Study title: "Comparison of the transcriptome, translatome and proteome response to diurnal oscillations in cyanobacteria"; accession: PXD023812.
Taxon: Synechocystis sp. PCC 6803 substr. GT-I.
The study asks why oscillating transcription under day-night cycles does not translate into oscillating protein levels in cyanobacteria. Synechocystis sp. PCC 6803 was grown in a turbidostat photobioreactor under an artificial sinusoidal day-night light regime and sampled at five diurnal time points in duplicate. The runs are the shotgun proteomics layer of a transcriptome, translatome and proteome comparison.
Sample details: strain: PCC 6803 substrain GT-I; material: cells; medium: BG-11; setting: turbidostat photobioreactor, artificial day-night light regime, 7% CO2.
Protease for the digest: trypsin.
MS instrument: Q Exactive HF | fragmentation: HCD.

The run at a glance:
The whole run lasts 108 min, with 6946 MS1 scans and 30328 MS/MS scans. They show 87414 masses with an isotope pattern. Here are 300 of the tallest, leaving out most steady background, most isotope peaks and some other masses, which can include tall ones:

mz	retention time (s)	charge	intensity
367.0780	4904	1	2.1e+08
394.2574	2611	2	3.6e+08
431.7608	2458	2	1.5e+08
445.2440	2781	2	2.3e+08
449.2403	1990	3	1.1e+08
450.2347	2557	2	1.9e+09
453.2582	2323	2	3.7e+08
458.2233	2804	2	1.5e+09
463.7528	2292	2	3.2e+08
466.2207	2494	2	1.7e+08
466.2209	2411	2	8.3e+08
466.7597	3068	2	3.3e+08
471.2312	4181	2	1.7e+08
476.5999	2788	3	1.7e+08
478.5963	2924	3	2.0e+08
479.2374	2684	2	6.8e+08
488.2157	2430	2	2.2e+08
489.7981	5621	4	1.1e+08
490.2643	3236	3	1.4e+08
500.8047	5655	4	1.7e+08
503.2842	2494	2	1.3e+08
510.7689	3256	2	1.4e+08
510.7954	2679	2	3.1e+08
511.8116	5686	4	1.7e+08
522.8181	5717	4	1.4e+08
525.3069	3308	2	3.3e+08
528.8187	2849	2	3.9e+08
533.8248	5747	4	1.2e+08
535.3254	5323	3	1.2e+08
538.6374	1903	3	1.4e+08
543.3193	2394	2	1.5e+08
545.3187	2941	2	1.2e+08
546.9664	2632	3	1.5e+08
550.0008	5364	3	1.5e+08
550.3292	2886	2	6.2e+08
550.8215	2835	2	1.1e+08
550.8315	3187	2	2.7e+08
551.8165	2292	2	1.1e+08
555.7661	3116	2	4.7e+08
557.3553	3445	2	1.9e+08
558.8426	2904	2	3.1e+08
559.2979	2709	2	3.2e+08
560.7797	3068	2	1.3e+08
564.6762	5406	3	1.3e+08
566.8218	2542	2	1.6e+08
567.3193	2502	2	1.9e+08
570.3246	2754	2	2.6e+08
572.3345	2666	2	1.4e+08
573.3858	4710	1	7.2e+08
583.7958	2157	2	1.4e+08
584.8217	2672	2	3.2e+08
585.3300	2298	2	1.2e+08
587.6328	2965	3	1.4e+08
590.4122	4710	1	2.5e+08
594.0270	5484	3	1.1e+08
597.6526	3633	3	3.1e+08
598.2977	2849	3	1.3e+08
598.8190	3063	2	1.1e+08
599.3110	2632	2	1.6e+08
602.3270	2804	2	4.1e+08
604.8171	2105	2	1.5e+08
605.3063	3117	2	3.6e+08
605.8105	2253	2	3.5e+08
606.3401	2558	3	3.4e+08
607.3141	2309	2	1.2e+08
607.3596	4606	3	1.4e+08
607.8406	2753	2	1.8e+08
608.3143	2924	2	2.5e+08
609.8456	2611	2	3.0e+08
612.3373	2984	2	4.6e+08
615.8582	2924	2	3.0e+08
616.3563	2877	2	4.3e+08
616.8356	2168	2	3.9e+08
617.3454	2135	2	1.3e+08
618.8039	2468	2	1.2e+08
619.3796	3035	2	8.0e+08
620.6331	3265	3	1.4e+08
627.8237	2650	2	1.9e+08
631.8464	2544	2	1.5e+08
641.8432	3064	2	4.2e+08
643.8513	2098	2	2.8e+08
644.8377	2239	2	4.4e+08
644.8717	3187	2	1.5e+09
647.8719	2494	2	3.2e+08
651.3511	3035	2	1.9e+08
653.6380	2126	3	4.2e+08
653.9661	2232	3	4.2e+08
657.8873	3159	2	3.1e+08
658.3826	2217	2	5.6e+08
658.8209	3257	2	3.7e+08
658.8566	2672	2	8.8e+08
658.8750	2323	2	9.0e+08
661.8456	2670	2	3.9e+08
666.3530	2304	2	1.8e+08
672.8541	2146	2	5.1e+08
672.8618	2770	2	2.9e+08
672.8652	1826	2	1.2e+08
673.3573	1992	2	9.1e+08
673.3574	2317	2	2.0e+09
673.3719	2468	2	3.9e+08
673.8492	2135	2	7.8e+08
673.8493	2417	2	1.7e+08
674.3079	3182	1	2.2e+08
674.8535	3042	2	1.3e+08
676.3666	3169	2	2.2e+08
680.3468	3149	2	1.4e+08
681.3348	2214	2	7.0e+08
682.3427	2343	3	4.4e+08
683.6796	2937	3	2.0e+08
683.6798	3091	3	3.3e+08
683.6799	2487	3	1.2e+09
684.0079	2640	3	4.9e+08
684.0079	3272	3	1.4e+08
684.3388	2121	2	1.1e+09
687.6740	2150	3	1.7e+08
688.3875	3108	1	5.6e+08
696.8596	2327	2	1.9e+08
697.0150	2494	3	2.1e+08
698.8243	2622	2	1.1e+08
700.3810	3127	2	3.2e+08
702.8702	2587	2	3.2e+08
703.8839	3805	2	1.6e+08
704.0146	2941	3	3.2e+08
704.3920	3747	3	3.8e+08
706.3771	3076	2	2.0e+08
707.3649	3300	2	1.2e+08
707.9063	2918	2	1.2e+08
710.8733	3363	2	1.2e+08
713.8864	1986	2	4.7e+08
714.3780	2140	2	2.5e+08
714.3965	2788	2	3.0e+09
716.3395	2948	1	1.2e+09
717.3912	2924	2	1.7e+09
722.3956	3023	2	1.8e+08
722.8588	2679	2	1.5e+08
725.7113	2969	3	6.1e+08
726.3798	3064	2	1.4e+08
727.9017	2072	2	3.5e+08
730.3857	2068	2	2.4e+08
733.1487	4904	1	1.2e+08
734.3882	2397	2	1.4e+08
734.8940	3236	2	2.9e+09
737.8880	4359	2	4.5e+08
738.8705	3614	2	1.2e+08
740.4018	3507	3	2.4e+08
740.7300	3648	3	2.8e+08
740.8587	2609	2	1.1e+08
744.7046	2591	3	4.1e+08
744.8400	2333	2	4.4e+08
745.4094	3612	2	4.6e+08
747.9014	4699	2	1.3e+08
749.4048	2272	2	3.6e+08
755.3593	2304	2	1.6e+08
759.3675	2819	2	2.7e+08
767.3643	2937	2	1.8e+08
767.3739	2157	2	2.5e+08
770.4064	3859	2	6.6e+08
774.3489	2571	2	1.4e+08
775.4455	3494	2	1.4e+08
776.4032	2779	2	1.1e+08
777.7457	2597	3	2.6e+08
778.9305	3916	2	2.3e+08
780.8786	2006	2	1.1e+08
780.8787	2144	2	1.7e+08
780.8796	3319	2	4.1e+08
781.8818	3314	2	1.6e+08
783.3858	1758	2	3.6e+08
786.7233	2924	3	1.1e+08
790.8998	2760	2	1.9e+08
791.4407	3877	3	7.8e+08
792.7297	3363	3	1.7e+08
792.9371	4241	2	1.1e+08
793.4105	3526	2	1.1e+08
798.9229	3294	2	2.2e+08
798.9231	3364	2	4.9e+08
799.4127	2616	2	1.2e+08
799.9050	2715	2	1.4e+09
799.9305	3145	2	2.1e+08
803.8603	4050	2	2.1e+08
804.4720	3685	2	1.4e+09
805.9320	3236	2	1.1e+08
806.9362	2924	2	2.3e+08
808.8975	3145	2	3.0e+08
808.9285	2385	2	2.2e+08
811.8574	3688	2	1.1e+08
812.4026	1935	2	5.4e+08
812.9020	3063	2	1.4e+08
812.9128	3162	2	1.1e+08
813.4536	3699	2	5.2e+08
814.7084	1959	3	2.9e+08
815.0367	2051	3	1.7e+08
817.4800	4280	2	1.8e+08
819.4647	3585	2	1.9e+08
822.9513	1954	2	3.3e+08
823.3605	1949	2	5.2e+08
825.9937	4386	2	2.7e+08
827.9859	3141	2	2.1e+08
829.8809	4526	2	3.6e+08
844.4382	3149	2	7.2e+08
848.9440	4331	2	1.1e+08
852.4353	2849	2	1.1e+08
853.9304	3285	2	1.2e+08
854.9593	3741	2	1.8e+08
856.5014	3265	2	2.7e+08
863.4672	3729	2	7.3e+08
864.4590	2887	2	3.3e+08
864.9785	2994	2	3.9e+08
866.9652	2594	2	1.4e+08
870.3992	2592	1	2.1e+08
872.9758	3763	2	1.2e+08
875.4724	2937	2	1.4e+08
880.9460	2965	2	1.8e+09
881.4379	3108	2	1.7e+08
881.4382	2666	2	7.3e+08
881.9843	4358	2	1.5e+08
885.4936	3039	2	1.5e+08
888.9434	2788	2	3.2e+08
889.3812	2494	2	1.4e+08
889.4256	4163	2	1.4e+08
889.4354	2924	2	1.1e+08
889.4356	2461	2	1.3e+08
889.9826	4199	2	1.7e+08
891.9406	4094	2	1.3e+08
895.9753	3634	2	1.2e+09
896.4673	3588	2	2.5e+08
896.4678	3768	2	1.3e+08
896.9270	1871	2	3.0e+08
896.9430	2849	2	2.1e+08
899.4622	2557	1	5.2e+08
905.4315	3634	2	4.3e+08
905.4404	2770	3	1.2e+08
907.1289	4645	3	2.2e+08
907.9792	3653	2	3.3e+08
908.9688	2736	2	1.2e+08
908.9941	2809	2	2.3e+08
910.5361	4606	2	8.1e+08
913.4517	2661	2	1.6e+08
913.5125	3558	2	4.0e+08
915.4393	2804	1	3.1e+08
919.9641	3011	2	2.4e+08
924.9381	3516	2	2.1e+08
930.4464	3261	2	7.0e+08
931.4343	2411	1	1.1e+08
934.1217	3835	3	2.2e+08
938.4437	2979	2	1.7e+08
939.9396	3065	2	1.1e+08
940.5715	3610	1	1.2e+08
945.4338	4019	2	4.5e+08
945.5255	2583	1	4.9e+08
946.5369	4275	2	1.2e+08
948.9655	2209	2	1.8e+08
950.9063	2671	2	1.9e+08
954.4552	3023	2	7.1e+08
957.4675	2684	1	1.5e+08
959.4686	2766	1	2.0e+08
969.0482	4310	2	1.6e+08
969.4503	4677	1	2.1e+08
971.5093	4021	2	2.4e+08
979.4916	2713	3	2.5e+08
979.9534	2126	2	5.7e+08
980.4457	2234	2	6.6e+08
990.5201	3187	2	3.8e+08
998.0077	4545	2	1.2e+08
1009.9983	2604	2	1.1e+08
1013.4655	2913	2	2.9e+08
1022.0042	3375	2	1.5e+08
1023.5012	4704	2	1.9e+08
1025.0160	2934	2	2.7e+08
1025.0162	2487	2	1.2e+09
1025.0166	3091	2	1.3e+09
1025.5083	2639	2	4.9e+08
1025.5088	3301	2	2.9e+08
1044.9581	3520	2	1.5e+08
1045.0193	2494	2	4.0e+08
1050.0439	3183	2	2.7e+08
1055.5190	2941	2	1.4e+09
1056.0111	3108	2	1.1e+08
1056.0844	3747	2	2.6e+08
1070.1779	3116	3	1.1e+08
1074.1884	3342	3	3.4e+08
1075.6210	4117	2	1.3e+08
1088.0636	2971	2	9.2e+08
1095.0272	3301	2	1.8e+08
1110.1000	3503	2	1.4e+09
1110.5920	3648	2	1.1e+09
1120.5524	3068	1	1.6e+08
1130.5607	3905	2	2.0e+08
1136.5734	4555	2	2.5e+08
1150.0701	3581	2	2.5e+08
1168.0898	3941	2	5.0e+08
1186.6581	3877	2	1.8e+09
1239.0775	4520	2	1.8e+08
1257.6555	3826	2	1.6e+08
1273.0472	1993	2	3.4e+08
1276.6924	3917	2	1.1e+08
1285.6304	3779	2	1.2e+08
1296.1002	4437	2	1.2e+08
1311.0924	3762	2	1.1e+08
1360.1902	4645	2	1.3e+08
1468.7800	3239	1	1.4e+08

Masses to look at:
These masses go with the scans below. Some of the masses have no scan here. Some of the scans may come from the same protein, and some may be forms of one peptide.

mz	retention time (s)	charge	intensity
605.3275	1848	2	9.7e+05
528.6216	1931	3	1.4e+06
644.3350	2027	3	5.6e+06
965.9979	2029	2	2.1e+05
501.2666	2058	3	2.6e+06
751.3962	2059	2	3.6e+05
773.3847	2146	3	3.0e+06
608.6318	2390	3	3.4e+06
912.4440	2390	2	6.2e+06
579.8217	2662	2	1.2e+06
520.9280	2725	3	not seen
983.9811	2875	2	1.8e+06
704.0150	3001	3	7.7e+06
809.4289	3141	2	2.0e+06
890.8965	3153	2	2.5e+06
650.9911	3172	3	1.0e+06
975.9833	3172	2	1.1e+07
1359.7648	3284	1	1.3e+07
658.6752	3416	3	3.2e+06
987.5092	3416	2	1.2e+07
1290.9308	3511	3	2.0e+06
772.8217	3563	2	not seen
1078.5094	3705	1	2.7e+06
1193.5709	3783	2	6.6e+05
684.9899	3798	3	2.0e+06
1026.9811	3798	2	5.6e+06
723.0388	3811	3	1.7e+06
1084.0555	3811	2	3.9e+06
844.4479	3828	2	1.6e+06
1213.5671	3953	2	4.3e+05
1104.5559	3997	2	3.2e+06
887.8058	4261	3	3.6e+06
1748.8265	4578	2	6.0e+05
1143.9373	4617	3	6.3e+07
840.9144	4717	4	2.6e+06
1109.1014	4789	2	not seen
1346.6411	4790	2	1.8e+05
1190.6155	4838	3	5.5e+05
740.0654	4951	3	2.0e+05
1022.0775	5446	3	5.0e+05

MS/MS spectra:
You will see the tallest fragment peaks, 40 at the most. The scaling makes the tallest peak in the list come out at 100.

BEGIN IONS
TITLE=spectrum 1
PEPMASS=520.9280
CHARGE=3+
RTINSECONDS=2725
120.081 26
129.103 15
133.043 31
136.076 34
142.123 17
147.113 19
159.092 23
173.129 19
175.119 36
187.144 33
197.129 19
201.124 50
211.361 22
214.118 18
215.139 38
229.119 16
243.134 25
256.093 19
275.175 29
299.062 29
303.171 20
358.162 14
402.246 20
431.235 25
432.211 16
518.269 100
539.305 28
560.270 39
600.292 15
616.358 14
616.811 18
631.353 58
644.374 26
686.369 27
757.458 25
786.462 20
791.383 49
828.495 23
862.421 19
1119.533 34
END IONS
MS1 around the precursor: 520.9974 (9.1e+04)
Annotated peaks:
- 133.043: imm(C(cam))
- 175.119: y1
- 215.139: a2
- 243.134: b2
- 358.162: int. ELD
- 431.235: y3
- 518.269: y4
- 600.292: b5
- 631.353: y5
- 791.383: y6
- 862.421: y7
Putative peptide: IELDEVAC[Carbamidomethyl]LSQQR, probability 99%

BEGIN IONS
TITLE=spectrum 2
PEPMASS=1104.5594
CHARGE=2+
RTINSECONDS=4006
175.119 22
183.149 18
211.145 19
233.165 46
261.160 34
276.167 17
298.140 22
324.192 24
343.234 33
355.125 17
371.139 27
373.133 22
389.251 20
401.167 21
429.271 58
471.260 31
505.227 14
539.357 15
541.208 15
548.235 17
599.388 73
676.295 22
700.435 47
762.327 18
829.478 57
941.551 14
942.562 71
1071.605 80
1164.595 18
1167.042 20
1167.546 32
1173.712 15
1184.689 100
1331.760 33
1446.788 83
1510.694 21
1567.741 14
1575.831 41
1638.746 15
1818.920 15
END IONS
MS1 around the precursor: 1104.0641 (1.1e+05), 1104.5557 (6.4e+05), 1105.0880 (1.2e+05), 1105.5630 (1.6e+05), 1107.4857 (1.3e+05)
Annotated peaks:
- 175.119: y1
- 183.149: int. PI-28
- 211.145: int. PI
- 233.165: a2
- 261.160: b2
- 276.167: y2
- 355.125: int. EDQ-18
- 373.133: int. EDQ
- 389.251: y3
- 505.227: b4
- 599.388: y5
- 700.435: y6
- 762.327: b6
- 829.478: y7
- 942.562: y8
- 1071.605: y9
- 1184.689: y10
- 1331.760: y11
- 1446.788: y12
- 1575.831: y13
- 1818.920: y15
Putative peptide: FLEDQEN[Deamidated]FLEIETPILTR, probability 99%

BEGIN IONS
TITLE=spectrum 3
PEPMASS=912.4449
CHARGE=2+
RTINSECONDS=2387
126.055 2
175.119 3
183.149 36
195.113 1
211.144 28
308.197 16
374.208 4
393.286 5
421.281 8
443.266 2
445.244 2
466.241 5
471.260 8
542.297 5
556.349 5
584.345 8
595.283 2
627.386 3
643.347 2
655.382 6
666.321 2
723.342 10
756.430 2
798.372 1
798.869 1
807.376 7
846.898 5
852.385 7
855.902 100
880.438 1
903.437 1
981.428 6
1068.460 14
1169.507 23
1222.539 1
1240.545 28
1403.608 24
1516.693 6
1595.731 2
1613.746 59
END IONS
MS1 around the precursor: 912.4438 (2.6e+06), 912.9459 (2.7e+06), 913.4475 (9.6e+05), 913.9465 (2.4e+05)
Annotated peaks:
- 175.119: y1
- 183.149: a2
- 195.113: int. PP
- 211.144: b2
- 308.197: b3
- 374.208: int. PLY
- 393.286: a4
- 421.281: b4
- 445.244: int. PLYA
- 466.241: y3
- 471.260: int. PPLY
- 542.297: int. PPLYA
- 556.349: a5
- 584.345: b5
- 595.283: y4
- 627.386: a6
- 643.347: int. PPLYAT
- 655.382: b6
- 666.321: y5
- 723.342: y6
- 756.430: b7
- 798.372: y14-18^2
- 798.869: y14-17^2
- 807.376: y14^2
- 846.898: y15-18^2
- 852.385: y7
- 855.902: y15^2
- 903.437: precursor-18^2
- 981.428: y8
- 1068.460: y9
- 1169.507: y10
- 1222.539: y11-18
- 1240.545: y11
- 1403.608: y12
- 1516.693: y13
- 1595.731: y14-18
- 1613.746: y14
Putative peptide: LPPLYATSEEGAEYQR, probability 99%

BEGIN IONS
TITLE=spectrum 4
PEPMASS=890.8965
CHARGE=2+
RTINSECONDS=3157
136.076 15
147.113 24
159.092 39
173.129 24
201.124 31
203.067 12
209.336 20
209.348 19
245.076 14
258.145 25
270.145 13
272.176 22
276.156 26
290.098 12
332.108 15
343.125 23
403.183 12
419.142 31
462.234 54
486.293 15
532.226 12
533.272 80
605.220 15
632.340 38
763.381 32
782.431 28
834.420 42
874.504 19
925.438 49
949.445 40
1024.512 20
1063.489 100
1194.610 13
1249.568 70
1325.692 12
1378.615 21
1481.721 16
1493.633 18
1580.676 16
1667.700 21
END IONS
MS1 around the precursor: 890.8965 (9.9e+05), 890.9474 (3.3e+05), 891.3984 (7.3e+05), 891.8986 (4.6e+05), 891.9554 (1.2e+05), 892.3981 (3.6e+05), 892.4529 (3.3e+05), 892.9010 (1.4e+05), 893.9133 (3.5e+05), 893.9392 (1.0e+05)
Annotated peaks:
- 147.113: y1
- 159.092: imm(W)
- 173.129: a2
- 201.124: b2
- 203.067: int. SD
- 245.076: int. DE
- 258.145: y2-18
- 270.145: b3-18
- 276.156: y2
- 290.098: int. SSD
- 332.108: int. SDE
- 403.183: b4
- 419.142: int. SSDE
- 462.234: y3
- 532.226: b5
- 533.272: y4
- 632.340: y5
- 763.381: y6
- 834.420: y7
- 949.445: y8
- 1063.489: y9
- 1249.568: y10
- 1378.615: y11
- 1493.633: y12
- 1580.676: y13
- 1667.700: y14
Putative peptide: ISSDEWNDAMVAWEK, probability 99%

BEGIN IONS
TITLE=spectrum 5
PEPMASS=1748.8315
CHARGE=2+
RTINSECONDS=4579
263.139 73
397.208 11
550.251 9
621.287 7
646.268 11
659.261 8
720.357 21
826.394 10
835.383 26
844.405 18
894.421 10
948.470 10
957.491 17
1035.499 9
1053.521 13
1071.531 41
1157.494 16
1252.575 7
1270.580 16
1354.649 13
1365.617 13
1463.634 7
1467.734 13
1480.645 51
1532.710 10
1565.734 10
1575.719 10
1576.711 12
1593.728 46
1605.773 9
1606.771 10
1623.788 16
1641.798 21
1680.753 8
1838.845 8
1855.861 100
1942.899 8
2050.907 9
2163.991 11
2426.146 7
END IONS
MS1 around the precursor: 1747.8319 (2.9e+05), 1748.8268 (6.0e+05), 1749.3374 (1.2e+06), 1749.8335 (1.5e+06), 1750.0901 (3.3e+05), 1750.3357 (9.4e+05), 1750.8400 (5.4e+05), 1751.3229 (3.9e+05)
Annotated peaks:
- 263.139: y2
- 397.208: int. PGEL
- 550.251: int. PPEPE
- 621.287: int. PPEPEA
- 826.394: b9-18
- 844.405: b9
- 957.491: b10
- 1053.521: b11-18
- 1071.531: b11
- 1354.649: b14
- 1467.734: b15
- 1532.710: y14
- 1623.788: b17-18
- 1641.798: b17
- 1838.845: y17-17
- 1855.861: y17
- 1942.899: y18
- 2426.146: y23
Putative peptide: ISLVDSGN[Deamidated]GINPGELSSPPEPEAVDLSNTDDIPF, probability 80%

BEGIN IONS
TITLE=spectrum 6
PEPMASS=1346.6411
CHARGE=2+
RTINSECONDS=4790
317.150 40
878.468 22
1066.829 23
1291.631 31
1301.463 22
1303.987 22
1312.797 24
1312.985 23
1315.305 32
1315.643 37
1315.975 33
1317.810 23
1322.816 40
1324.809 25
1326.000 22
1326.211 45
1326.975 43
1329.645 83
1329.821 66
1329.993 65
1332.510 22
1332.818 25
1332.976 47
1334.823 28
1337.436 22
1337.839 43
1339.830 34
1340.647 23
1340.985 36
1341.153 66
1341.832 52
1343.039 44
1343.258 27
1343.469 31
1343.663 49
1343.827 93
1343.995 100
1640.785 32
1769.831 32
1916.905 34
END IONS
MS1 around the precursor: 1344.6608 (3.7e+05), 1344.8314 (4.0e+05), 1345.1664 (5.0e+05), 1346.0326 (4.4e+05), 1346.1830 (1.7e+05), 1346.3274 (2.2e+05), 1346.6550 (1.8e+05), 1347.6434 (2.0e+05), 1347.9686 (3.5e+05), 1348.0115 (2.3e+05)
Annotated peaks:
- 878.468: y7
- 1640.785: y14
- 1769.831: y15
- 1916.905: y16
Putative peptide: TLADFDLFENN[Deamidated]EAFSVSNLLFER, probability 30%; or TLADFDLFEN[Deamidated]NEAFSVSNLLFER, probability 25%

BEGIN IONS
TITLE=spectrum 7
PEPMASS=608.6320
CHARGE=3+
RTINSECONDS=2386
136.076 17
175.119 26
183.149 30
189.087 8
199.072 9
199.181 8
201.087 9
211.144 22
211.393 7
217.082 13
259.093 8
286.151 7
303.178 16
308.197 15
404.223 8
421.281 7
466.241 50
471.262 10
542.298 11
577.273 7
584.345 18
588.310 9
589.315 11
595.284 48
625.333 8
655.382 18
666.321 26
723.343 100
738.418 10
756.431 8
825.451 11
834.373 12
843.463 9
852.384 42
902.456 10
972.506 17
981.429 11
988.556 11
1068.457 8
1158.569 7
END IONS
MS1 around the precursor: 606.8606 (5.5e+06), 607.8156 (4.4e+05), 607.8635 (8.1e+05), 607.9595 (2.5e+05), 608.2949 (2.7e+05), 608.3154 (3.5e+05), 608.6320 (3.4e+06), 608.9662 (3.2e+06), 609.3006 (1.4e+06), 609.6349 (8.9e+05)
The same neutral mass as scan 3, in a different charge state and at about the same time. The peaks in common include that scan's y1, y3, y4, y5, y6, y7, y8 and y9.
Annotated peaks:
- 136.076: imm(Y)
- 175.119: y1
- 183.149: a2
- 189.087: int. TS
- 199.072: int. SE-18
- 201.087: int. AE
- 211.144: b2
- 217.082: int. SE
- 259.093: int. EE
- 286.151: y2-17
- 303.178: y2
- 308.197: b3
- 421.281: b4
- 466.241: y3
- 471.262: int. PPLY
- 542.298: int. PPLYA
- 577.273: y4-18
- 584.345: b5
- 595.284: y4
- 655.382: b6
- 666.321: y5
- 723.343: y6
- 738.418: b7-18
- 756.431: b7
- 825.451: b8-18
- 834.373: y7-18
- 843.463: b8
- 852.384: y7
- 972.506: b9
- 981.429: y8
- 1068.457: y9
- 1158.569: b11
Putative peptide: LPPLYATSEEGAEYQR, probability 95%

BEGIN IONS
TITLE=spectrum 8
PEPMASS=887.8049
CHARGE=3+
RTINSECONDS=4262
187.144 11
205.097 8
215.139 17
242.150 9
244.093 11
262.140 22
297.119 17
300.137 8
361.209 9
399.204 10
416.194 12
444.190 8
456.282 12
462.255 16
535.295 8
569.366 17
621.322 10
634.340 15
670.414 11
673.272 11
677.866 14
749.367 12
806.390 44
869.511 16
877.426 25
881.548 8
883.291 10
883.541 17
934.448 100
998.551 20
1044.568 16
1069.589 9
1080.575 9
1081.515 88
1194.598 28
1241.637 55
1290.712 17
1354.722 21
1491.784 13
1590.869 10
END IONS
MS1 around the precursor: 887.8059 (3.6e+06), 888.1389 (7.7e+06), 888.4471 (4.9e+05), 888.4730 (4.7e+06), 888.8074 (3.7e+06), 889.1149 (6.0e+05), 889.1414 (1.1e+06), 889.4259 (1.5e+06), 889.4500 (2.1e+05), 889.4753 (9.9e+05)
Annotated peaks:
- 187.144: a2
- 205.097: int. FG
- 215.139: b2
- 242.150: int. LQ
- 244.093: int. AGD
- 262.140: y2
- 361.209: y3
- 456.282: b4
- 462.255: y4
- 569.366: b5
- 634.340: y6
- 670.414: b6
- 749.367: y7
- 806.390: y8
- 869.511: b8
- 877.426: y9
- 934.448: y10
- 998.551: b9
- 1069.589: b10
- 1081.515: y11
- 1194.598: y12
- 1241.637: b12
- 1354.722: b13
Putative peptide: TLLQLTQAEAGDLLLFGAGDTATVDK, probability 99%

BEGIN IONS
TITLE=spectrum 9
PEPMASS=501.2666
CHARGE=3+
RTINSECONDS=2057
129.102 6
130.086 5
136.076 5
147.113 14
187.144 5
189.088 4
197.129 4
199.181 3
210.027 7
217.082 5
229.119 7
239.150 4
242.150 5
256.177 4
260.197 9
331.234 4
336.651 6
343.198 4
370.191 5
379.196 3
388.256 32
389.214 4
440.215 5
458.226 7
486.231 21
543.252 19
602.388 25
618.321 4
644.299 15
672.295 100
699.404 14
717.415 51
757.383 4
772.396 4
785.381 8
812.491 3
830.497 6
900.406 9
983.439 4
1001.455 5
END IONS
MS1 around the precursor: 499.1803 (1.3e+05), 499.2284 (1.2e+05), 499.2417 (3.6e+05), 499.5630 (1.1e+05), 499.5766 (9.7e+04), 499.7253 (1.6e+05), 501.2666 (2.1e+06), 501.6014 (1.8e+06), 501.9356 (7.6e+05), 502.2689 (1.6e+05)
Annotated peaks:
- 129.102: y1-18
- 130.086: y1-17
- 147.113: y1
- 189.088: int. DT-28
- 217.082: int. DT
- 229.119: int. ID
- 239.150: b2-17
- 242.150: int. IGA
- 256.177: b2
- 260.197: y2
- 331.234: y3
- 336.651: b6^2
- 343.198: int. TIGA
- 388.256: y4
- 486.231: b4
- 543.252: b5
- 602.388: y6
- 644.299: a6
- 672.295: b6
- 699.404: y7-18
- 717.415: y7
- 757.383: a7
- 785.381: b7
- 812.491: y8-18
- 830.497: y8
- 900.406: b8
- 983.439: b9-18
- 1001.455: b9
Putative peptide: VRDN[Deamidated]GEIDTIGAIK, probability 98%

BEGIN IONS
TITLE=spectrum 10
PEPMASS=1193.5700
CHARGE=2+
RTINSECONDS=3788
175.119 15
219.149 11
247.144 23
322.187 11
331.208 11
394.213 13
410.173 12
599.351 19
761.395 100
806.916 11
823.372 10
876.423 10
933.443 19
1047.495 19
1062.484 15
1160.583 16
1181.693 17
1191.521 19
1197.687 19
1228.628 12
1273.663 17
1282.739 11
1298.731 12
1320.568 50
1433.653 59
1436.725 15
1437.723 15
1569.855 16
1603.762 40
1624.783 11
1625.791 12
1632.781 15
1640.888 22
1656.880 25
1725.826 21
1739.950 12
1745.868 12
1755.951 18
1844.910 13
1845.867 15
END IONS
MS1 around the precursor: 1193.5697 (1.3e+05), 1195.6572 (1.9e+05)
Annotated peaks:
- 175.119: y1
- 219.149: a2
- 247.144: b2
- 322.187: y2
- 394.213: b3
- 761.395: y6
- 823.372: b7-17
- 876.423: y7
- 933.443: y8
- 1062.484: y9
- 1191.521: y10
- 1320.568: y11
- 1433.653: y12
- 1603.762: y14
- 1845.867: y16
Putative peptide: VFFFNQGIIEEEGDPNEVFR, probability 99%

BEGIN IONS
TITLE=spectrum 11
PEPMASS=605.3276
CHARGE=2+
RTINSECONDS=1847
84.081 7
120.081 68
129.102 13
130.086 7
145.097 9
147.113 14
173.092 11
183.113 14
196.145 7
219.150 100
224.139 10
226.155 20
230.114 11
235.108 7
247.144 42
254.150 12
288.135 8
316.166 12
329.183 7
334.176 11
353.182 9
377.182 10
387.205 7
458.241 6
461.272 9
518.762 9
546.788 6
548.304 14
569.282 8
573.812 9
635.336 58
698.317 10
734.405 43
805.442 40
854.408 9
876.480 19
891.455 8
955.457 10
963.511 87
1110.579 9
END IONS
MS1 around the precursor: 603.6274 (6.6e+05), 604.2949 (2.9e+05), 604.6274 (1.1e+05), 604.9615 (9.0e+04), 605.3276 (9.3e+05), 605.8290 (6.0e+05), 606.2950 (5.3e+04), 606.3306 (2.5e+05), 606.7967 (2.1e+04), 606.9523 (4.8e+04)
Annotated peaks:
- 84.081: imm(K-17)
- 120.081: imm(F)
- 129.102: y1-18
- 130.086: y1-17
- 147.113: y1
- 219.150: a2
- 230.114: int. SAA
- 235.108: int. FS
- 247.144: b2
- 316.166: b3-18
- 329.183: int. SAAV
- 334.176: b3
- 377.182: int. FSAA
- 387.205: b4-18
- 458.241: b5-18
- 461.272: y5
- 546.788: y12-18^2
- 548.304: y6
- 635.336: y7
- 734.405: y8
- 805.442: y9
- 876.480: y10
- 963.511: y11
- 1110.579: y12
Putative peptide: VFSAAVSSGGSIK, probability 99%

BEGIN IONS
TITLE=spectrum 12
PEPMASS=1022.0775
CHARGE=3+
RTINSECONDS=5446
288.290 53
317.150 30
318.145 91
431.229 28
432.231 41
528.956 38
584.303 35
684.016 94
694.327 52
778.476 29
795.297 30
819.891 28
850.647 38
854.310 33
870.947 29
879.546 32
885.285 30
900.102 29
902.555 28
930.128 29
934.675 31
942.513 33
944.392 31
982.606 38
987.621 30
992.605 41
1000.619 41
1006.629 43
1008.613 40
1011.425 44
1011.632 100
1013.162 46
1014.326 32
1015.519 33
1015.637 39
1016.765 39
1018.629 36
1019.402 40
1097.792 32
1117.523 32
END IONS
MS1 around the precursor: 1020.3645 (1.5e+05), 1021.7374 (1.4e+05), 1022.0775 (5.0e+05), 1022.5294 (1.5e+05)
Annotated peaks: none made
Putative peptide: no confident match

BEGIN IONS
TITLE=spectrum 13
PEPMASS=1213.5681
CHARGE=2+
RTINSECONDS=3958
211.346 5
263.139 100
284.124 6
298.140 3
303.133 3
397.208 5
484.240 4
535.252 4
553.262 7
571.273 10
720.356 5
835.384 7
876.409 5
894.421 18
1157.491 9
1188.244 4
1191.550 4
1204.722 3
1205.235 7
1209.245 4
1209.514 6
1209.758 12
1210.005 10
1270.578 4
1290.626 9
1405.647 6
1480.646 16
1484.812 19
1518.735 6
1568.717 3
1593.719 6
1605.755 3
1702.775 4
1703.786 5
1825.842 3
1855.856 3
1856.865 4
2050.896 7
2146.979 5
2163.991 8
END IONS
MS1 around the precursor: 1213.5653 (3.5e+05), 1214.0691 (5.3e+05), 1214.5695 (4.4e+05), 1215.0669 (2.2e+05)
Annotated peaks:
- 263.139: y2
- 284.124: b3
- 298.140: int. PEA
- 397.208: b4
- 484.240: b5
- 553.262: b6-18
- 571.273: b6
- 876.409: b9-18
- 894.421: b9
- 1191.550: b12
- 1290.626: b13
- 1405.647: b14
- 1518.735: b15
- 1605.755: b16
- 1702.775: b17-17
- 1703.786: b17-17+i
- 1855.856: y17
- 1856.865: y17+i
- 2050.896: b20
- 2146.979: b21-17
- 2163.991: b21
Putative peptide: PGELSSPPEPEAVDLSNTDDIPF, probability 99%

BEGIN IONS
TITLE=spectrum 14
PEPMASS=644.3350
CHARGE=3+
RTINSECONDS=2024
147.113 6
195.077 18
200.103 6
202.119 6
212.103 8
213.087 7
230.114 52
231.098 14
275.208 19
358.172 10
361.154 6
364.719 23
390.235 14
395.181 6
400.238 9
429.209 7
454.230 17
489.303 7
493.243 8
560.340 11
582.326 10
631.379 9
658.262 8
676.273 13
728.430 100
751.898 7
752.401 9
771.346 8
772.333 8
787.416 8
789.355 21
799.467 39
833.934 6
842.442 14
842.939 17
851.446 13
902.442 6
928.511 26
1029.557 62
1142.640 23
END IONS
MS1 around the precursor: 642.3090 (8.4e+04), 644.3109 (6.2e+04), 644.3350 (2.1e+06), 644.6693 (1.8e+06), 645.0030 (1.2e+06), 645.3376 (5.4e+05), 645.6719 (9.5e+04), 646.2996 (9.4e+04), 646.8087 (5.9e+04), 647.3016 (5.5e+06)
Annotated peaks:
- 147.113: y1
- 200.103: int. QA
- 202.119: a2
- 212.103: b2-18
- 213.087: b2-17
- 230.114: b2
- 231.098: int. TE
- 275.208: y2
- 358.172: b3
- 361.154: int. SC[Carbamidomethyl]L
- 364.719: y7^2
- 390.235: y3
- 400.238: y8^2
- 429.209: b4
- 454.230: int. PAAVD
- 489.303: y4
- 560.340: y5
- 582.326: int. PAAVDK
- 631.379: y6
- 658.262: b6-18
- 676.273: b6
- 728.430: y7
- 751.898: y14^2
- 752.401: y14^2+i
- 771.346: b7-18
- 772.333: b7-17
- 787.416: y15^2
- 789.355: b7
- 799.467: y8
- 842.442: y16-18^2
- 842.939: y16-17^2
- 851.446: y16^2
- 902.442: b8
- 928.511: y9
- 1029.557: y10
- 1142.640: y11
Putative peptide: TQQASC[Carbamidomethyl]LLTEAPAAVDKK, probability 99%

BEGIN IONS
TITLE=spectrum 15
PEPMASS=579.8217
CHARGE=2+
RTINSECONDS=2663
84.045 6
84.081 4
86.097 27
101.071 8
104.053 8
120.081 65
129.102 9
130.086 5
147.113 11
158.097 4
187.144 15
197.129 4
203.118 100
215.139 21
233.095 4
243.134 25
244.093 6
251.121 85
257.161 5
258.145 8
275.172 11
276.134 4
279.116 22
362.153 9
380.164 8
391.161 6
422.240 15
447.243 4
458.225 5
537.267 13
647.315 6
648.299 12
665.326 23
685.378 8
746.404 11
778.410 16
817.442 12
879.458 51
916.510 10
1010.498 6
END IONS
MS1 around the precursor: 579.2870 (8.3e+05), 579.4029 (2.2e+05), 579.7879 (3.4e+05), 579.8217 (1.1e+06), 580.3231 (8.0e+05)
Annotated peaks:
- 84.045: imm(E-18)
- 84.081: imm(K-17)
- 86.097: imm(L/I)
- 129.102: y1-18
- 130.086: y1-17
- 147.113: y1
- 215.139: a2
- 243.134: b2
- 257.161: y3-18
- 258.145: y3-17
- 275.172: y3
- 746.404: y8
- 817.442: y9
- 916.510: y10
Putative peptide: LEVAGVDLSGAK, probability 90%
Looks chimeric with: FMTIQDFQK (2+), giving b2 279.116, b3 380.164, y3 422.240, y4 537.267, y5 665.326, y6 778.410, y7 879.458, y8 1010.498

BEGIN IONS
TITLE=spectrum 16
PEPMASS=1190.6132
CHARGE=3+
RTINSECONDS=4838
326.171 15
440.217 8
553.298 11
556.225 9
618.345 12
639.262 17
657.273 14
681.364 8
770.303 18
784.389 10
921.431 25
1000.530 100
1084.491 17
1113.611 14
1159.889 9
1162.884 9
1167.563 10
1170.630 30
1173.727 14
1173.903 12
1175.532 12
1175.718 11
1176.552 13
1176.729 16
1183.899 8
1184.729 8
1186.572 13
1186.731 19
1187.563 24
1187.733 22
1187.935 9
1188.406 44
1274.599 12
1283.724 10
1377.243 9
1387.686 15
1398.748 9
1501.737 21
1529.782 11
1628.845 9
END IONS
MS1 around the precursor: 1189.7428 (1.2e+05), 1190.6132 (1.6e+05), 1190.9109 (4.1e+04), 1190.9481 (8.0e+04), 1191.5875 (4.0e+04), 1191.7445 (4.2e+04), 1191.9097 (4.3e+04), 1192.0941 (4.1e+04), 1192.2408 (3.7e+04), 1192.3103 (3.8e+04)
Annotated peaks:
- 326.171: int. PDL
- 440.217: int. LNPD
- 553.298: int. PGLDGI
- 618.345: y6
- 1000.530: y10
- 1113.611: y11
- 1170.630: y12
- 1175.532: b12
- 1274.599: b13
- 1283.724: y13
- 1387.686: b14
- 1398.748: y14
- 1501.737: b15
- 1529.782: y15
- 1628.845: y16
Putative peptide: VDN[Deamidated]GYGAVQQAAVLNPDLIVMDIGLPGLDGIEATK picked at isotope +2, probability 80%

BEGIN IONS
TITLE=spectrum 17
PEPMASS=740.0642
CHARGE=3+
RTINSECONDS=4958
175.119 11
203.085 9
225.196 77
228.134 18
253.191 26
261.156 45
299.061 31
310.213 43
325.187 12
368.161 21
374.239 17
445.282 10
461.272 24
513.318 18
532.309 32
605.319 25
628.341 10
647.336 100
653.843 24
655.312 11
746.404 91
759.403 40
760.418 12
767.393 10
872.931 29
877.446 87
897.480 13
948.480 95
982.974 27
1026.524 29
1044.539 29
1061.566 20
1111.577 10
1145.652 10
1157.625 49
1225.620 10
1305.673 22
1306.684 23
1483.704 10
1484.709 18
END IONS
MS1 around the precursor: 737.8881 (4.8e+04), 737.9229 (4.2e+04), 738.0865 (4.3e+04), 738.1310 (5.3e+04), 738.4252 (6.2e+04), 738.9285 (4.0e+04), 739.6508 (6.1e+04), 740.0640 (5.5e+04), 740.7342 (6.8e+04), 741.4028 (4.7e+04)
Annotated peaks:
- 203.085: int. AM
- 228.134: int. VQ
- 261.156: y3
- 325.187: int. QVP
- 374.239: y4
- 461.272: y5
- 532.309: y6
- 647.336: y7
- 746.404: y8
- 759.403: b7
- 877.446: y9
- 948.480: y10
- 1026.524: b10-18
- 1044.539: b10
- 1061.566: y11
- 1157.625: b11
Putative peptide: GIN[Deamidated]FVQVPTSLLAMVDASIGGK, probability 80%; or GINFVQ[Deamidated]VPTSLLAMVDASIGGK, probability 10%

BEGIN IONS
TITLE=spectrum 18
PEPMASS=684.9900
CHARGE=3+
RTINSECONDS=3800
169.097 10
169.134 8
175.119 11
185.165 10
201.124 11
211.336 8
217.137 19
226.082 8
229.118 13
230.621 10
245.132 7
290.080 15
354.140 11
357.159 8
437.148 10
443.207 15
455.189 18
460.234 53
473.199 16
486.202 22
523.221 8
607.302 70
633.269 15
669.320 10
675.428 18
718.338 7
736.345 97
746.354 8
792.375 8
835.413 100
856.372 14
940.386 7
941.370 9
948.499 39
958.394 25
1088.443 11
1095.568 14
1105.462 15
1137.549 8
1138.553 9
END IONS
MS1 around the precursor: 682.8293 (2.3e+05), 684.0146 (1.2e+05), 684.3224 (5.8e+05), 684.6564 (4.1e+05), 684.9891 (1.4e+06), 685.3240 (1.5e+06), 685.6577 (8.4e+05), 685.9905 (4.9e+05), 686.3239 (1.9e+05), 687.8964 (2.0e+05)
Annotated peaks:
- 175.119: y1
- 201.124: int. VE-28
- 226.082: b2-18
- 229.118: int. VE
- 230.621: y4^2
- 290.080: int. C[Carbamidomethyl]E
- 354.140: b3-18
- 357.159: int. PVC[Carbamidomethyl]
- 437.148: int. C[Carbamidomethyl]EF
- 443.207: y4-17
- 455.189: b4-18
- 460.234: y4
- 473.199: b4
- 486.202: int. PVC[Carbamidomethyl]E
- 607.302: y5
- 633.269: int. PVC[Carbamidomethyl]EF
- 669.320: b6
- 718.338: y6-18
- 736.345: y6
- 746.354: int. PVC[Carbamidomethyl]EFL
- 835.413: y7
- 940.386: b8-18
- 941.370: b8-17
- 948.499: y8
- 958.394: b8
- 1088.443: b9-17
- 1095.568: y9
- 1105.462: b9
Putative peptide: ENQTPVC[Carbamidomethyl]EFLVEFPGMR, probability 99%

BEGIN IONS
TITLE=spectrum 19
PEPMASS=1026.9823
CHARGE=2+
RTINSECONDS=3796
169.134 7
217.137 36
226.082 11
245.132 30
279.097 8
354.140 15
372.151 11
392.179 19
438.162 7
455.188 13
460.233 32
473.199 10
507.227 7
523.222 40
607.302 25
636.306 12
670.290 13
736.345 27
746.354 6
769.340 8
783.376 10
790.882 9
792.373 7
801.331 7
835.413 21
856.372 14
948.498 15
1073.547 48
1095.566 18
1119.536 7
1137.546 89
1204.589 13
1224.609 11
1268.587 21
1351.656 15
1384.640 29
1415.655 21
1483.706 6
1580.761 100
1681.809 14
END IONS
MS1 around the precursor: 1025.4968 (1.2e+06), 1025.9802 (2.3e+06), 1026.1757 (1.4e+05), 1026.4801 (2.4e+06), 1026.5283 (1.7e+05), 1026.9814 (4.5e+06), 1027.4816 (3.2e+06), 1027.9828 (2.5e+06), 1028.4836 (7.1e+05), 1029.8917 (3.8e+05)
The same neutral mass as scan 18, at another charge and at about the same time. Recurring here: that scan's b4, y4, y5, y6, y7, y8 and y9.
Annotated peaks:
- 226.082: b2-18
- 354.140: b3-18
- 372.151: b3
- 455.188: b4-18
- 460.233: y4
- 473.199: b4
- 607.302: y5
- 736.345: y6
- 746.354: int. PVC[Carbamidomethyl]EFL
- 790.882: y13^2
- 835.413: y7
- 948.498: y8
- 1095.566: y9
- 1224.609: y10
- 1384.640: y11
- 1483.706: y12
- 1580.761: y13
- 1681.809: y14
Putative peptide: ENQTPVC[Carbamidomethyl]EFLVEFPGMR, probability 99%

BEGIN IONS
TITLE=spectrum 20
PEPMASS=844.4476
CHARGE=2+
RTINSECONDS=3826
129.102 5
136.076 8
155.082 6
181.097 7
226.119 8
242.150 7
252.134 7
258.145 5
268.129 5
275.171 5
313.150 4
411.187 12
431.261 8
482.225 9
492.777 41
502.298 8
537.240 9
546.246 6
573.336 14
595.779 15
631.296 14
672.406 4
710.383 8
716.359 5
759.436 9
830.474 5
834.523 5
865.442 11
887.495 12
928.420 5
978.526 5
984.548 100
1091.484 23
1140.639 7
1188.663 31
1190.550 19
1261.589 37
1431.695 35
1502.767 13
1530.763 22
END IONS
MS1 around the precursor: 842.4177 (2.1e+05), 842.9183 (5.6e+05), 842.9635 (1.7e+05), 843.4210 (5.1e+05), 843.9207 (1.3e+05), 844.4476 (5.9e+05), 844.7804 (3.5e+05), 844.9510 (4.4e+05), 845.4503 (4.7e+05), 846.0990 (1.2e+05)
Annotated peaks:
- 129.102: y1-18
- 258.145: y2-17
- 275.171: y2
- 411.187: b4-18
- 482.225: b5-18
- 865.442: y7
- 978.526: y8
- 1188.663: y10
Putative peptide: [Acetyl]-TSPTAPLISFDQLQK, probability 90%

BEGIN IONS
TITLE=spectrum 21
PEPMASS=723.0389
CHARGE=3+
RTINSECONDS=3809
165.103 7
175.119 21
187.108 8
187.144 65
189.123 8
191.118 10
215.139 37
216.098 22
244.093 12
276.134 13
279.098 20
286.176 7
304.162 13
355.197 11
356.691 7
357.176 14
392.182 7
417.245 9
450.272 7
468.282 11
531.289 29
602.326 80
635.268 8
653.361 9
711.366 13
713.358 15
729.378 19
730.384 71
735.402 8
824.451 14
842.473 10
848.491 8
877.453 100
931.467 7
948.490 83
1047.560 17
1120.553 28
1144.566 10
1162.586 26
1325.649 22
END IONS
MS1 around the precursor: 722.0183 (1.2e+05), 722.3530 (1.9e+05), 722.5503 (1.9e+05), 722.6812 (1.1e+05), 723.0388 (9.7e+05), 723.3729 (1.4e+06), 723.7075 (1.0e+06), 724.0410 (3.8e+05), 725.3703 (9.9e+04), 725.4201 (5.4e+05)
Annotated peaks:
- 175.119: y1
- 187.144: a2
- 215.139: b2
- 216.098: int. NE-28
- 244.093: int. NE
- 276.134: int. FQ
- 279.098: int. YD
- 286.176: b3
- 304.162: y2
- 355.197: b4-18
- 356.691: y6-18^2
- 357.176: int. INE
- 392.182: int. LYD
- 417.245: y3
- 468.282: b5-18
- 531.289: y4
- 602.326: y5
- 711.366: b7-18
- 713.358: y6-17
- 729.378: b7
- 730.384: y6
- 824.451: b8-18
- 877.453: y7
- 931.467: y8-17
- 948.490: y8
- 1047.560: y9
- 1120.553: b10
- 1144.566: y10-18
- 1162.586: y10
- 1325.649: y11
Putative peptide: TLASINELYDVAFQANLER, probability 99%

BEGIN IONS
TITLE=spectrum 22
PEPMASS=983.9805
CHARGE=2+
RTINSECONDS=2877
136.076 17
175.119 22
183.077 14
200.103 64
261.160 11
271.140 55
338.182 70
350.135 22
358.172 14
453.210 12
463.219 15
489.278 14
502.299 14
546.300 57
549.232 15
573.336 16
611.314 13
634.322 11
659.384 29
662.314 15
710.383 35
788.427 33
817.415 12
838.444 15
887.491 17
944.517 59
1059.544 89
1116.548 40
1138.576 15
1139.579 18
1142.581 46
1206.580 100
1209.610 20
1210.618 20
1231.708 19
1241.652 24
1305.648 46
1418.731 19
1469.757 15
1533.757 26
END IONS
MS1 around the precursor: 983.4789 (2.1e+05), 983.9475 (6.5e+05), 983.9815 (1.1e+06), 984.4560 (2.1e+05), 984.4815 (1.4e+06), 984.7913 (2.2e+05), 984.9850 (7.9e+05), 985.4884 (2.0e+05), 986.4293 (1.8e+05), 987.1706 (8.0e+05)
Annotated peaks:
- 136.076: imm(Y)
- 175.119: y1
- 183.077: b2-17
- 200.103: b2
- 271.140: b3
- 350.135: int. AYD
- 463.219: int. AYDL
- 489.278: y5
- 546.300: y6
- 549.232: b5
- 634.322: a6
- 659.384: y7
- 662.314: b6
- 788.427: y8
- 887.491: y9
- 944.517: y10
- 1059.544: y11
- 1142.581: y12-64
- 1206.580: y12
- 1241.652: y13-64
- 1305.648: y13
- 1418.731: y14
- 1469.757: y15-64
- 1533.757: y15
Putative peptide: AQAYDLVM[Oxidation]N[Deamidated]GVEIGGGSLR, probability 99%

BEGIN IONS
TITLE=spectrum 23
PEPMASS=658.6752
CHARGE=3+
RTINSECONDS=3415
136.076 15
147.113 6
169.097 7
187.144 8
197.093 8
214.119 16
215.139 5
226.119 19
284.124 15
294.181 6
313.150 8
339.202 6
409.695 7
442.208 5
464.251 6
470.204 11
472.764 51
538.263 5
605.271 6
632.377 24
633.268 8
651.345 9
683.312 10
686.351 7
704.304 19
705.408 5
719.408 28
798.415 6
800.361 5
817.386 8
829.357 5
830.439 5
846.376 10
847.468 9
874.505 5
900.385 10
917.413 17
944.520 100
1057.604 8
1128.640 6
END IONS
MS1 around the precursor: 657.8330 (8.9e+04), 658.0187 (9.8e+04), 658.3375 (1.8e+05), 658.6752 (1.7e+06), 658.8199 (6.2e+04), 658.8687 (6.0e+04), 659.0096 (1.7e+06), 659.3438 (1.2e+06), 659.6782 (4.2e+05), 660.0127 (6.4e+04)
Annotated peaks:
- 136.076: imm(Y)
- 147.113: y1
- 197.093: b2-17
- 214.119: b2
- 226.119: int. PQ
- 284.124: int. PGE
- 294.181: y2
- 313.150: int. PQS
- 339.202: int. LPQ
- 464.251: y8-17^2
- 470.204: int. PGEW
- 472.764: y8^2
- 538.263: int. PQSPQ
- 632.377: y5
- 633.268: int. PGEWY
- 651.345: int. PQSPQL
- 683.312: b6
- 704.304: int. PGEWYA
- 719.408: y6
- 829.357: b7-17
- 830.439: y7-17
- 846.376: b7
- 847.468: y7
- 900.385: b8-17
- 917.413: b8
- 944.520: y8
- 1057.604: y9
- 1128.640: y10
Putative peptide: VNPGEWYALPQSPQLFK, probability 99%

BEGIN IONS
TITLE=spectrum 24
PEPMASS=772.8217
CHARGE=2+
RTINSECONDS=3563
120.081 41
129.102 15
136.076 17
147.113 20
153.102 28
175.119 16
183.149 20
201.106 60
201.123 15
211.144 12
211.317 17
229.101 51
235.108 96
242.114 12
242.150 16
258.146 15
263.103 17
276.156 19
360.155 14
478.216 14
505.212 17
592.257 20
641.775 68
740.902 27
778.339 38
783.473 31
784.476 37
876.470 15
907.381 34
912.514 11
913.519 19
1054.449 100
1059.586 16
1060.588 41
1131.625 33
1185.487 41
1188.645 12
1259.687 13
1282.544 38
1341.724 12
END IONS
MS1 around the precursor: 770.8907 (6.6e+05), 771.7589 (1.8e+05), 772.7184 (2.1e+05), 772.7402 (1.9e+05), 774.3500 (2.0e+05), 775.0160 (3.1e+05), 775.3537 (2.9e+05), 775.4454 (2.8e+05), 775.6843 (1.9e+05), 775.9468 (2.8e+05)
Annotated peaks:
- 120.081: imm(F)
- 129.102: y1-18
- 147.113: y1
- 201.106: int. PM-28
- 229.101: int. PM
- 235.108: a2
- 258.146: y2-18
- 263.103: b2
- 276.156: y2
- 360.155: b3
- 478.216: y4
- 505.212: int. PMFE
- 592.257: y5
- 641.775: y10^2
- 778.339: y6
- 907.381: y7
- 1054.449: y8
- 1185.487: y9
- 1282.544: y10
Putative peptide: DFPMFEWNSDEK, probability 99%

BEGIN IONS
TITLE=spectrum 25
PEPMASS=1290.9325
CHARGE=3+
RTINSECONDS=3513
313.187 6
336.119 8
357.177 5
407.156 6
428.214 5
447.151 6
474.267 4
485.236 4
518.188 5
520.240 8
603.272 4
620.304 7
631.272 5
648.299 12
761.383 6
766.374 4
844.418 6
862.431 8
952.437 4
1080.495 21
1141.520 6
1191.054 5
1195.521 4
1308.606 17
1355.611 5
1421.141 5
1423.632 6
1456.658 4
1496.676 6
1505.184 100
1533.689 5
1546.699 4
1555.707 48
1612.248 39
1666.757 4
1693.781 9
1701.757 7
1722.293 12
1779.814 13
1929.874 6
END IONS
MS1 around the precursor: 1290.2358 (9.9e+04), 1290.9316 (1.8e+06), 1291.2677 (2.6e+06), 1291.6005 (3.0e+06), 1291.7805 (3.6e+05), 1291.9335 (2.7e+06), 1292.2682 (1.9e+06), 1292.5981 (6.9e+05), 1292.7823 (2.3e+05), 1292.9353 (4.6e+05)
Annotated peaks:
- 313.187: b3
- 336.119: int. DGY
- 357.177: int. LQD
- 428.214: b4
- 474.267: y4
- 485.236: b5
- 620.304: a6
- 631.272: b6-17
- 648.299: b6
- 761.383: b7
- 766.374: y6
- 844.418: b8-18
- 862.431: b8
- 952.437: y8
- 1080.495: y9
- 1141.520: y20^2
- 1191.054: y21^2
- 1195.521: y10
- 1308.606: y11
- 1355.611: y24^2
- 1421.141: y25^2
- 1423.632: y12
- 1456.658: y26^2
- 1496.676: y27-17^2
- 1505.184: y27^2
- 1546.699: y28-18^2
- 1555.707: y28^2
- 1612.248: y29^2
- 1666.757: y15
- 1693.781: y30^2
- 1722.293: y31^2
- 1779.814: y32^2
Putative peptide: ALQDGYLTPAMEAEVGRLC[Carbamidomethyl]ESGVDLDQGEYEALDR, probability 99%

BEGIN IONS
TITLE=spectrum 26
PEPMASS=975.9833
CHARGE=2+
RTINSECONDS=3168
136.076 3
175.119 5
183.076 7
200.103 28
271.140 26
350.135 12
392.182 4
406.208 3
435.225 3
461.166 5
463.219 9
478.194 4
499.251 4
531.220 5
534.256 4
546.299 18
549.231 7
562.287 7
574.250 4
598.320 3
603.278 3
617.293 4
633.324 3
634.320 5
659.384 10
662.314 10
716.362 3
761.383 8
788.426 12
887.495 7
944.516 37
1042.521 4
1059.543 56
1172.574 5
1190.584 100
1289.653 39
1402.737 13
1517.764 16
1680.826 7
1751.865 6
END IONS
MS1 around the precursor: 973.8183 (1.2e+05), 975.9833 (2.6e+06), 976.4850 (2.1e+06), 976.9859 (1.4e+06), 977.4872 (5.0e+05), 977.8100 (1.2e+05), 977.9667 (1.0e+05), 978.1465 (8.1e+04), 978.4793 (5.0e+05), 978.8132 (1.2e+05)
Compared with scan 22, the neutral mass is about 15.99 Da lighter. The peaks in common include that scan's b6, y1, y6, y7, y8, y9, y10 and y11. Shifted by that mass: that scan's y12 to 1190.584, y13 to 1289.653, y14 to 1402.737, y15 to 1517.764.
Annotated peaks:
- 136.076: imm(Y)
- 175.119: y1
- 183.076: b2-17
- 200.103: b2
- 271.140: b3
- 350.135: int. AYD
- 392.182: int. YDL
- 463.219: int. AYDL
- 478.194: int. QAYD
- 531.220: b5-18
- 546.299: y6
- 549.231: b5
- 634.320: a6
- 659.384: y7
- 662.314: b6
- 761.383: b7
- 788.426: y8
- 887.495: y9
- 944.516: y10
- 1042.521: y11-17
- 1059.543: y11
- 1172.574: y12-18
- 1190.584: y12
- 1289.653: y13
- 1402.737: y14
- 1517.764: y15
- 1680.826: y16
- 1751.865: y17
Putative peptide: AQAYDLVMN[Deamidated]GVEIGGGSLR, probability 99%

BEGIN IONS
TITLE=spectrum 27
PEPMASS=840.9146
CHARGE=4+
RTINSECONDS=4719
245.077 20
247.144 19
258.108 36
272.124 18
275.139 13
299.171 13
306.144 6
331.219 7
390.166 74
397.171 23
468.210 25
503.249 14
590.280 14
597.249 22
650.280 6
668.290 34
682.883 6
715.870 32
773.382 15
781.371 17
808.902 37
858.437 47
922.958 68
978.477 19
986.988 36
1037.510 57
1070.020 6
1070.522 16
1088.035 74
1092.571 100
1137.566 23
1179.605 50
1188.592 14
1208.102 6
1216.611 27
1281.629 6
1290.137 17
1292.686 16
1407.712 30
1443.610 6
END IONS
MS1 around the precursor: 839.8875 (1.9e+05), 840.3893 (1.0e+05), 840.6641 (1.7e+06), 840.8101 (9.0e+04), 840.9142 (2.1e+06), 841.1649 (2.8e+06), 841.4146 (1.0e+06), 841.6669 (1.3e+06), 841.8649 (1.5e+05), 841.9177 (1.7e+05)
Annotated peaks:
- 258.108: b3
- 1037.510: b12-18
- 1088.035: y18^2
- 1290.137: b25^2
Putative peptide: AGEGDLILAGGTESMSQTGFYLSHRARWGYK picked at isotope +2, probability 60%

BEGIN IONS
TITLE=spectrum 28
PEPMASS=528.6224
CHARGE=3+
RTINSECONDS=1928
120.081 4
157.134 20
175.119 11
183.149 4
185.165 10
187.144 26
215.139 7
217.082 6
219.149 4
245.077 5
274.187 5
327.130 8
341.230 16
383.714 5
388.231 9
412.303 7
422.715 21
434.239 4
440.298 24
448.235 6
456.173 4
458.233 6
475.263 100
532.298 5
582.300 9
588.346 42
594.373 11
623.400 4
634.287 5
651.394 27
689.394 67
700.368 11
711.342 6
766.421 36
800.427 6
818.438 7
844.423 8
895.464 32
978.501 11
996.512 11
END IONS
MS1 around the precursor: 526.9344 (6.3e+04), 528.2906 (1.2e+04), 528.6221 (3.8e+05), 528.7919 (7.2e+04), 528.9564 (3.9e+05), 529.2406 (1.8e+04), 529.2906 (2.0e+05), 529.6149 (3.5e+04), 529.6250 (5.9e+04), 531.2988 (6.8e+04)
Annotated peaks:
- 157.134: a2
- 175.119: y1
- 187.144: int. TI-28
- 215.139: int. TI
- 217.082: int. N[Deamidated]E-28
- 245.077: int. N[Deamidated]E
- 274.187: y2
- 327.130: int. PGGN[Deamidated]
- 341.230: b3
- 383.714: b8^2
- 388.231: y3
- 412.303: a4
- 440.298: b4
- 448.235: b9^2
- 456.173: int. PGGN[Deamidated]E
- 458.233: y4-17
- 475.263: y4
- 588.346: y5
- 594.373: b6
- 623.400: a7
- 651.394: b7
- 689.394: y6
- 700.368: y13^2
- 766.421: b8
- 800.427: y7-18
- 818.438: y7
- 895.464: b9
- 978.501: b10-18
- 996.512: b10
Putative peptide: AIRVPGGN[Deamidated]ETISNVR, probability 99%

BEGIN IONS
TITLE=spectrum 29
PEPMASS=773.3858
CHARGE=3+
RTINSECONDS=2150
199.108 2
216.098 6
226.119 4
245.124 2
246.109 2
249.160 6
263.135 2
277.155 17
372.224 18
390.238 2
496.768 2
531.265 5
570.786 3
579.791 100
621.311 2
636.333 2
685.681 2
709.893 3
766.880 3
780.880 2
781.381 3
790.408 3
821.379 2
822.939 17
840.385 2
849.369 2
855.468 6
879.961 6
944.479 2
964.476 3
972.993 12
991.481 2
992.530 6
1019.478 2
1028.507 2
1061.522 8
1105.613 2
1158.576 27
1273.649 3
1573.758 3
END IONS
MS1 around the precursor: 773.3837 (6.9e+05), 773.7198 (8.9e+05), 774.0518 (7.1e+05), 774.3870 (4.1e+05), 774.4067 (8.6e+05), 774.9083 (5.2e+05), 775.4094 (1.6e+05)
Annotated peaks:
- 246.109: b3
- 372.224: y3
- 496.768: y10^2
- 709.893: y14^2
- 822.939: y16^2
- 855.468: y9
- 879.961: y17^2
- 944.479: y18^2
- 964.476: y19-17^2
- 972.993: y19^2
- 992.530: y10
- 1028.507: y20-17^2
- 1105.613: y11
Putative peptide: SASQGENPEAELLHGGAGQIPQK, probability 90%

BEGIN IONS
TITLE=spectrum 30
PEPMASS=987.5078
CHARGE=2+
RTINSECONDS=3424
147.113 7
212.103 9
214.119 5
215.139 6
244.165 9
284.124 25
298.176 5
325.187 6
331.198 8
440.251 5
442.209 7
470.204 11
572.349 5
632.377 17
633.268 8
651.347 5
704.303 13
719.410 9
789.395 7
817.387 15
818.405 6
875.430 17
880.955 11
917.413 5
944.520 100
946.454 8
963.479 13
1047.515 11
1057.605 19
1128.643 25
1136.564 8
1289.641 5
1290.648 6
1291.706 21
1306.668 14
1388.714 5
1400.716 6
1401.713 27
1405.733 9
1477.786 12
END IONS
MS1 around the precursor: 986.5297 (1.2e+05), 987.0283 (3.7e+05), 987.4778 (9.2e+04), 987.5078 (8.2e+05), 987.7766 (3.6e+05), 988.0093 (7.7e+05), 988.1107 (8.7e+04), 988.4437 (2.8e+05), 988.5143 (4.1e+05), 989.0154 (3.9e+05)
Same neutral mass as scan 23, in a different charge state and at about the same time. The peaks in common include that scan's b2, b8, y1, y5, y6, y8, y9 and y10.
Annotated peaks:
- 147.113: y1
- 212.103: int. NP
- 214.119: b2
- 284.124: int. PGE
- 470.204: int. PGEW
- 632.377: y5
- 633.268: int. PGEWY
- 651.347: int. PQSPQL
- 704.303: int. PGEWYA
- 719.410: y6
- 880.955: y15^2
- 917.413: b8
- 944.520: y8
- 1057.605: y9
- 1128.643: y10
- 1291.706: y11
- 1477.786: y12
Putative peptide: VNPGEWYALPQSPQLFK, probability 99%

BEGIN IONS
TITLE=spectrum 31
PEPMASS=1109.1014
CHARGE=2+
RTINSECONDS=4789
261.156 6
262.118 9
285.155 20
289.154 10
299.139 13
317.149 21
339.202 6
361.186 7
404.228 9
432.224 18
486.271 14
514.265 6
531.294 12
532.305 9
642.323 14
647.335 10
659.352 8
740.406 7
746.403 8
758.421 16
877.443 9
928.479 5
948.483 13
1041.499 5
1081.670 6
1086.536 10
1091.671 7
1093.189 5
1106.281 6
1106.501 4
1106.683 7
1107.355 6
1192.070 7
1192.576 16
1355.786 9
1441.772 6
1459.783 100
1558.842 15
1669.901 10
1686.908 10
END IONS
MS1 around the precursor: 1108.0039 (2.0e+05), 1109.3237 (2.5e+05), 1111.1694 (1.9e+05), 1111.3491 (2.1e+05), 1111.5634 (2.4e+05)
Annotated peaks:
- 261.156: y3
- 262.118: int. NF
- 285.155: b3
- 361.186: int. NFV
- 404.228: a4
- 432.224: b4
- 514.265: b5-17
- 531.294: b5
- 532.305: y6
- 642.323: b6-17
- 647.335: y7
- 659.352: b6
- 740.406: b7-18
- 746.403: y8
- 758.421: b7
- 877.443: y9
- 948.483: y10
- 1441.772: y15-18
- 1459.783: y15
- 1558.842: y16
- 1686.908: y17
Putative peptide: GINFVQVPTSLLAMVDASIGGK, probability 99%

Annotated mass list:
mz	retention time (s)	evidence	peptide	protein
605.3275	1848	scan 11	VFSAAVSSGGSIK	aspS
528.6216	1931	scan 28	AIRVPGGN[Deamidated]ETISNVR	aspS
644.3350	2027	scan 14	TQQASC[Carbamidomethyl]LLTEAPAAVDKK	aspS
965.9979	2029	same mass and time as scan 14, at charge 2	TQQASC[Carbamidomethyl]LLTEAPAAVDKK	aspS
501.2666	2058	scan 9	VRDN[Deamidated]GEIDTIGAIK	aspS
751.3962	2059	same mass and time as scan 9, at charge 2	VRDN[Deamidated]GEIDTIGAIK	aspS
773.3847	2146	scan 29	SASQGENPEAELLHGGAGQIPQK	slr0782
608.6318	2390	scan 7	LPPLYATSEEGAEYQR	Slr1970 protein (P74113)
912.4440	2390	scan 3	LPPLYATSEEGAEYQR	Slr1970 protein (P74113)
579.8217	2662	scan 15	LEVAGVDLSGAK	ABC transporter (P73721)
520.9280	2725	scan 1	IELDEVAC[Carbamidomethyl]LSQQR	phaA
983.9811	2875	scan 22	AQAYDLVM[Oxidation]N[Deamidated]GVEIGGGSLR	aspS
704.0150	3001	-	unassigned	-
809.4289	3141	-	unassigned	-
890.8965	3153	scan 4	ISSDEWNDAMVAWEK	slr0782
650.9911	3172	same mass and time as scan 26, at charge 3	AQAYDLVMN[Deamidated]GVEIGGGSLR	aspS
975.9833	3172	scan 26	AQAYDLVMN[Deamidated]GVEIGGGSLR	aspS
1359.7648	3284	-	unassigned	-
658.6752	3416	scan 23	VNPGEWYALPQSPQLFK	aspS
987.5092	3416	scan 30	VNPGEWYALPQSPQLFK	aspS
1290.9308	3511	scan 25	ALQDGYLTPAMEAEVGRLC[Carbamidomethyl]ESGVDLDQGEYEALDR	Slr1970 protein (P74113)
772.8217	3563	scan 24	DFPMFEWNSDEK	aspS
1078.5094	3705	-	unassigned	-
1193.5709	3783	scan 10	VFFFNQGIIEEEGDPNEVFR	ABC transporter (P73721)
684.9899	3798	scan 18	ENQTPVC[Carbamidomethyl]EFLVEFPGMR	slr1034
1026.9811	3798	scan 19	ENQTPVC[Carbamidomethyl]EFLVEFPGMR	slr1034
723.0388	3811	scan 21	TLASINELYDVAFQANLER	aroB
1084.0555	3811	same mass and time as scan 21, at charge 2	TLASINELYDVAFQANLER	aroB
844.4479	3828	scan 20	[Acetyl]-TSPTAPLISFDQLQK	ABC transporter (P73721)
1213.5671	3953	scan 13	PGELSSPPEPEAVDLSNTDDIPF	slr1034
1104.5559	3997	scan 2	FLEDQEN[Deamidated]FLEIETPILTR	aspS
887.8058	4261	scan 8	TLLQLTQAEAGDLLLFGAGDTATVDK	aspS
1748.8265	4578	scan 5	ISLVDSGN[Deamidated]GINPGELSSPPEPEAVDLSNTDDIPF (uncertain)	slr1034, if the peptide is right
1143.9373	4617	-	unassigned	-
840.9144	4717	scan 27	AGEGDLILAGGTESMSQTGFYLSHRARWGYK picked at isotope +2 (uncertain)	phaA, if the peptide is right
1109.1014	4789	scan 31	GINFVQVPTSLLAMVDASIGGK	aroB
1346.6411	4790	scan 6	TLADFDLFENN[Deamidated]EAFSVSNLLFER (only a guess)	phaA, if the peptide is right
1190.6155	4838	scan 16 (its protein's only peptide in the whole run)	VDN[Deamidated]GYGAVQQAAVLNPDLIVMDIGLPGLDGIEATK picked at isotope +2 (uncertain)	NarL subfamily (P73686), if the peptide is right (rests on one peptide)
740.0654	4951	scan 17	GIN[Deamidated]FVQVPTSLLAMVDASIGGK (site uncertain)	aroB
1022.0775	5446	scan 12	unassigned	-

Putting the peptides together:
- Scans 2, 8, 9, 11, 14, 22, 23, 24, 26, 28 and 30: 9 peptides of Aspartate--tRNA(Asp/Asn) ligase (aspS, P73851). These scans cover residues 157-174, 189-205, 314-341, 365-378, 388-413, 441-452, 477-495 and 563-580 of its 599 residues.
- Scans 3, 7 and 25: 2 peptides of Slr1970 protein (slr1970, P74113). These scans cover residues 10-44 and 102-117 of its 173 residues.
- Scans 4 and 29: 2 peptides of L-amino acid dehydrogenase (slr0782, Q55629). These scans cover residues 132-146 and 219-241 of its 471 residues.
- Scans 10, 15 and 20: 3 peptides of ABC transporter (slr1735, P73721). These scans cover residues 2-16, 65-76 and 216-235 of its 252 residues.
- Scans 13, 18 and 19: 2 peptides of Thylakoid-associated single-stranded DNA-binding protein slr1034 (slr1034, P73145). These scans cover residues 21-37 and 107-129 of its 129 residues. Scan 5 may belong here too.
- Scans 17, 21 and 31: 2 peptides of 3-dehydroquinate synthase (aroB, P73997). These scans cover residues 79-97 and 123-144 of its 361 residues.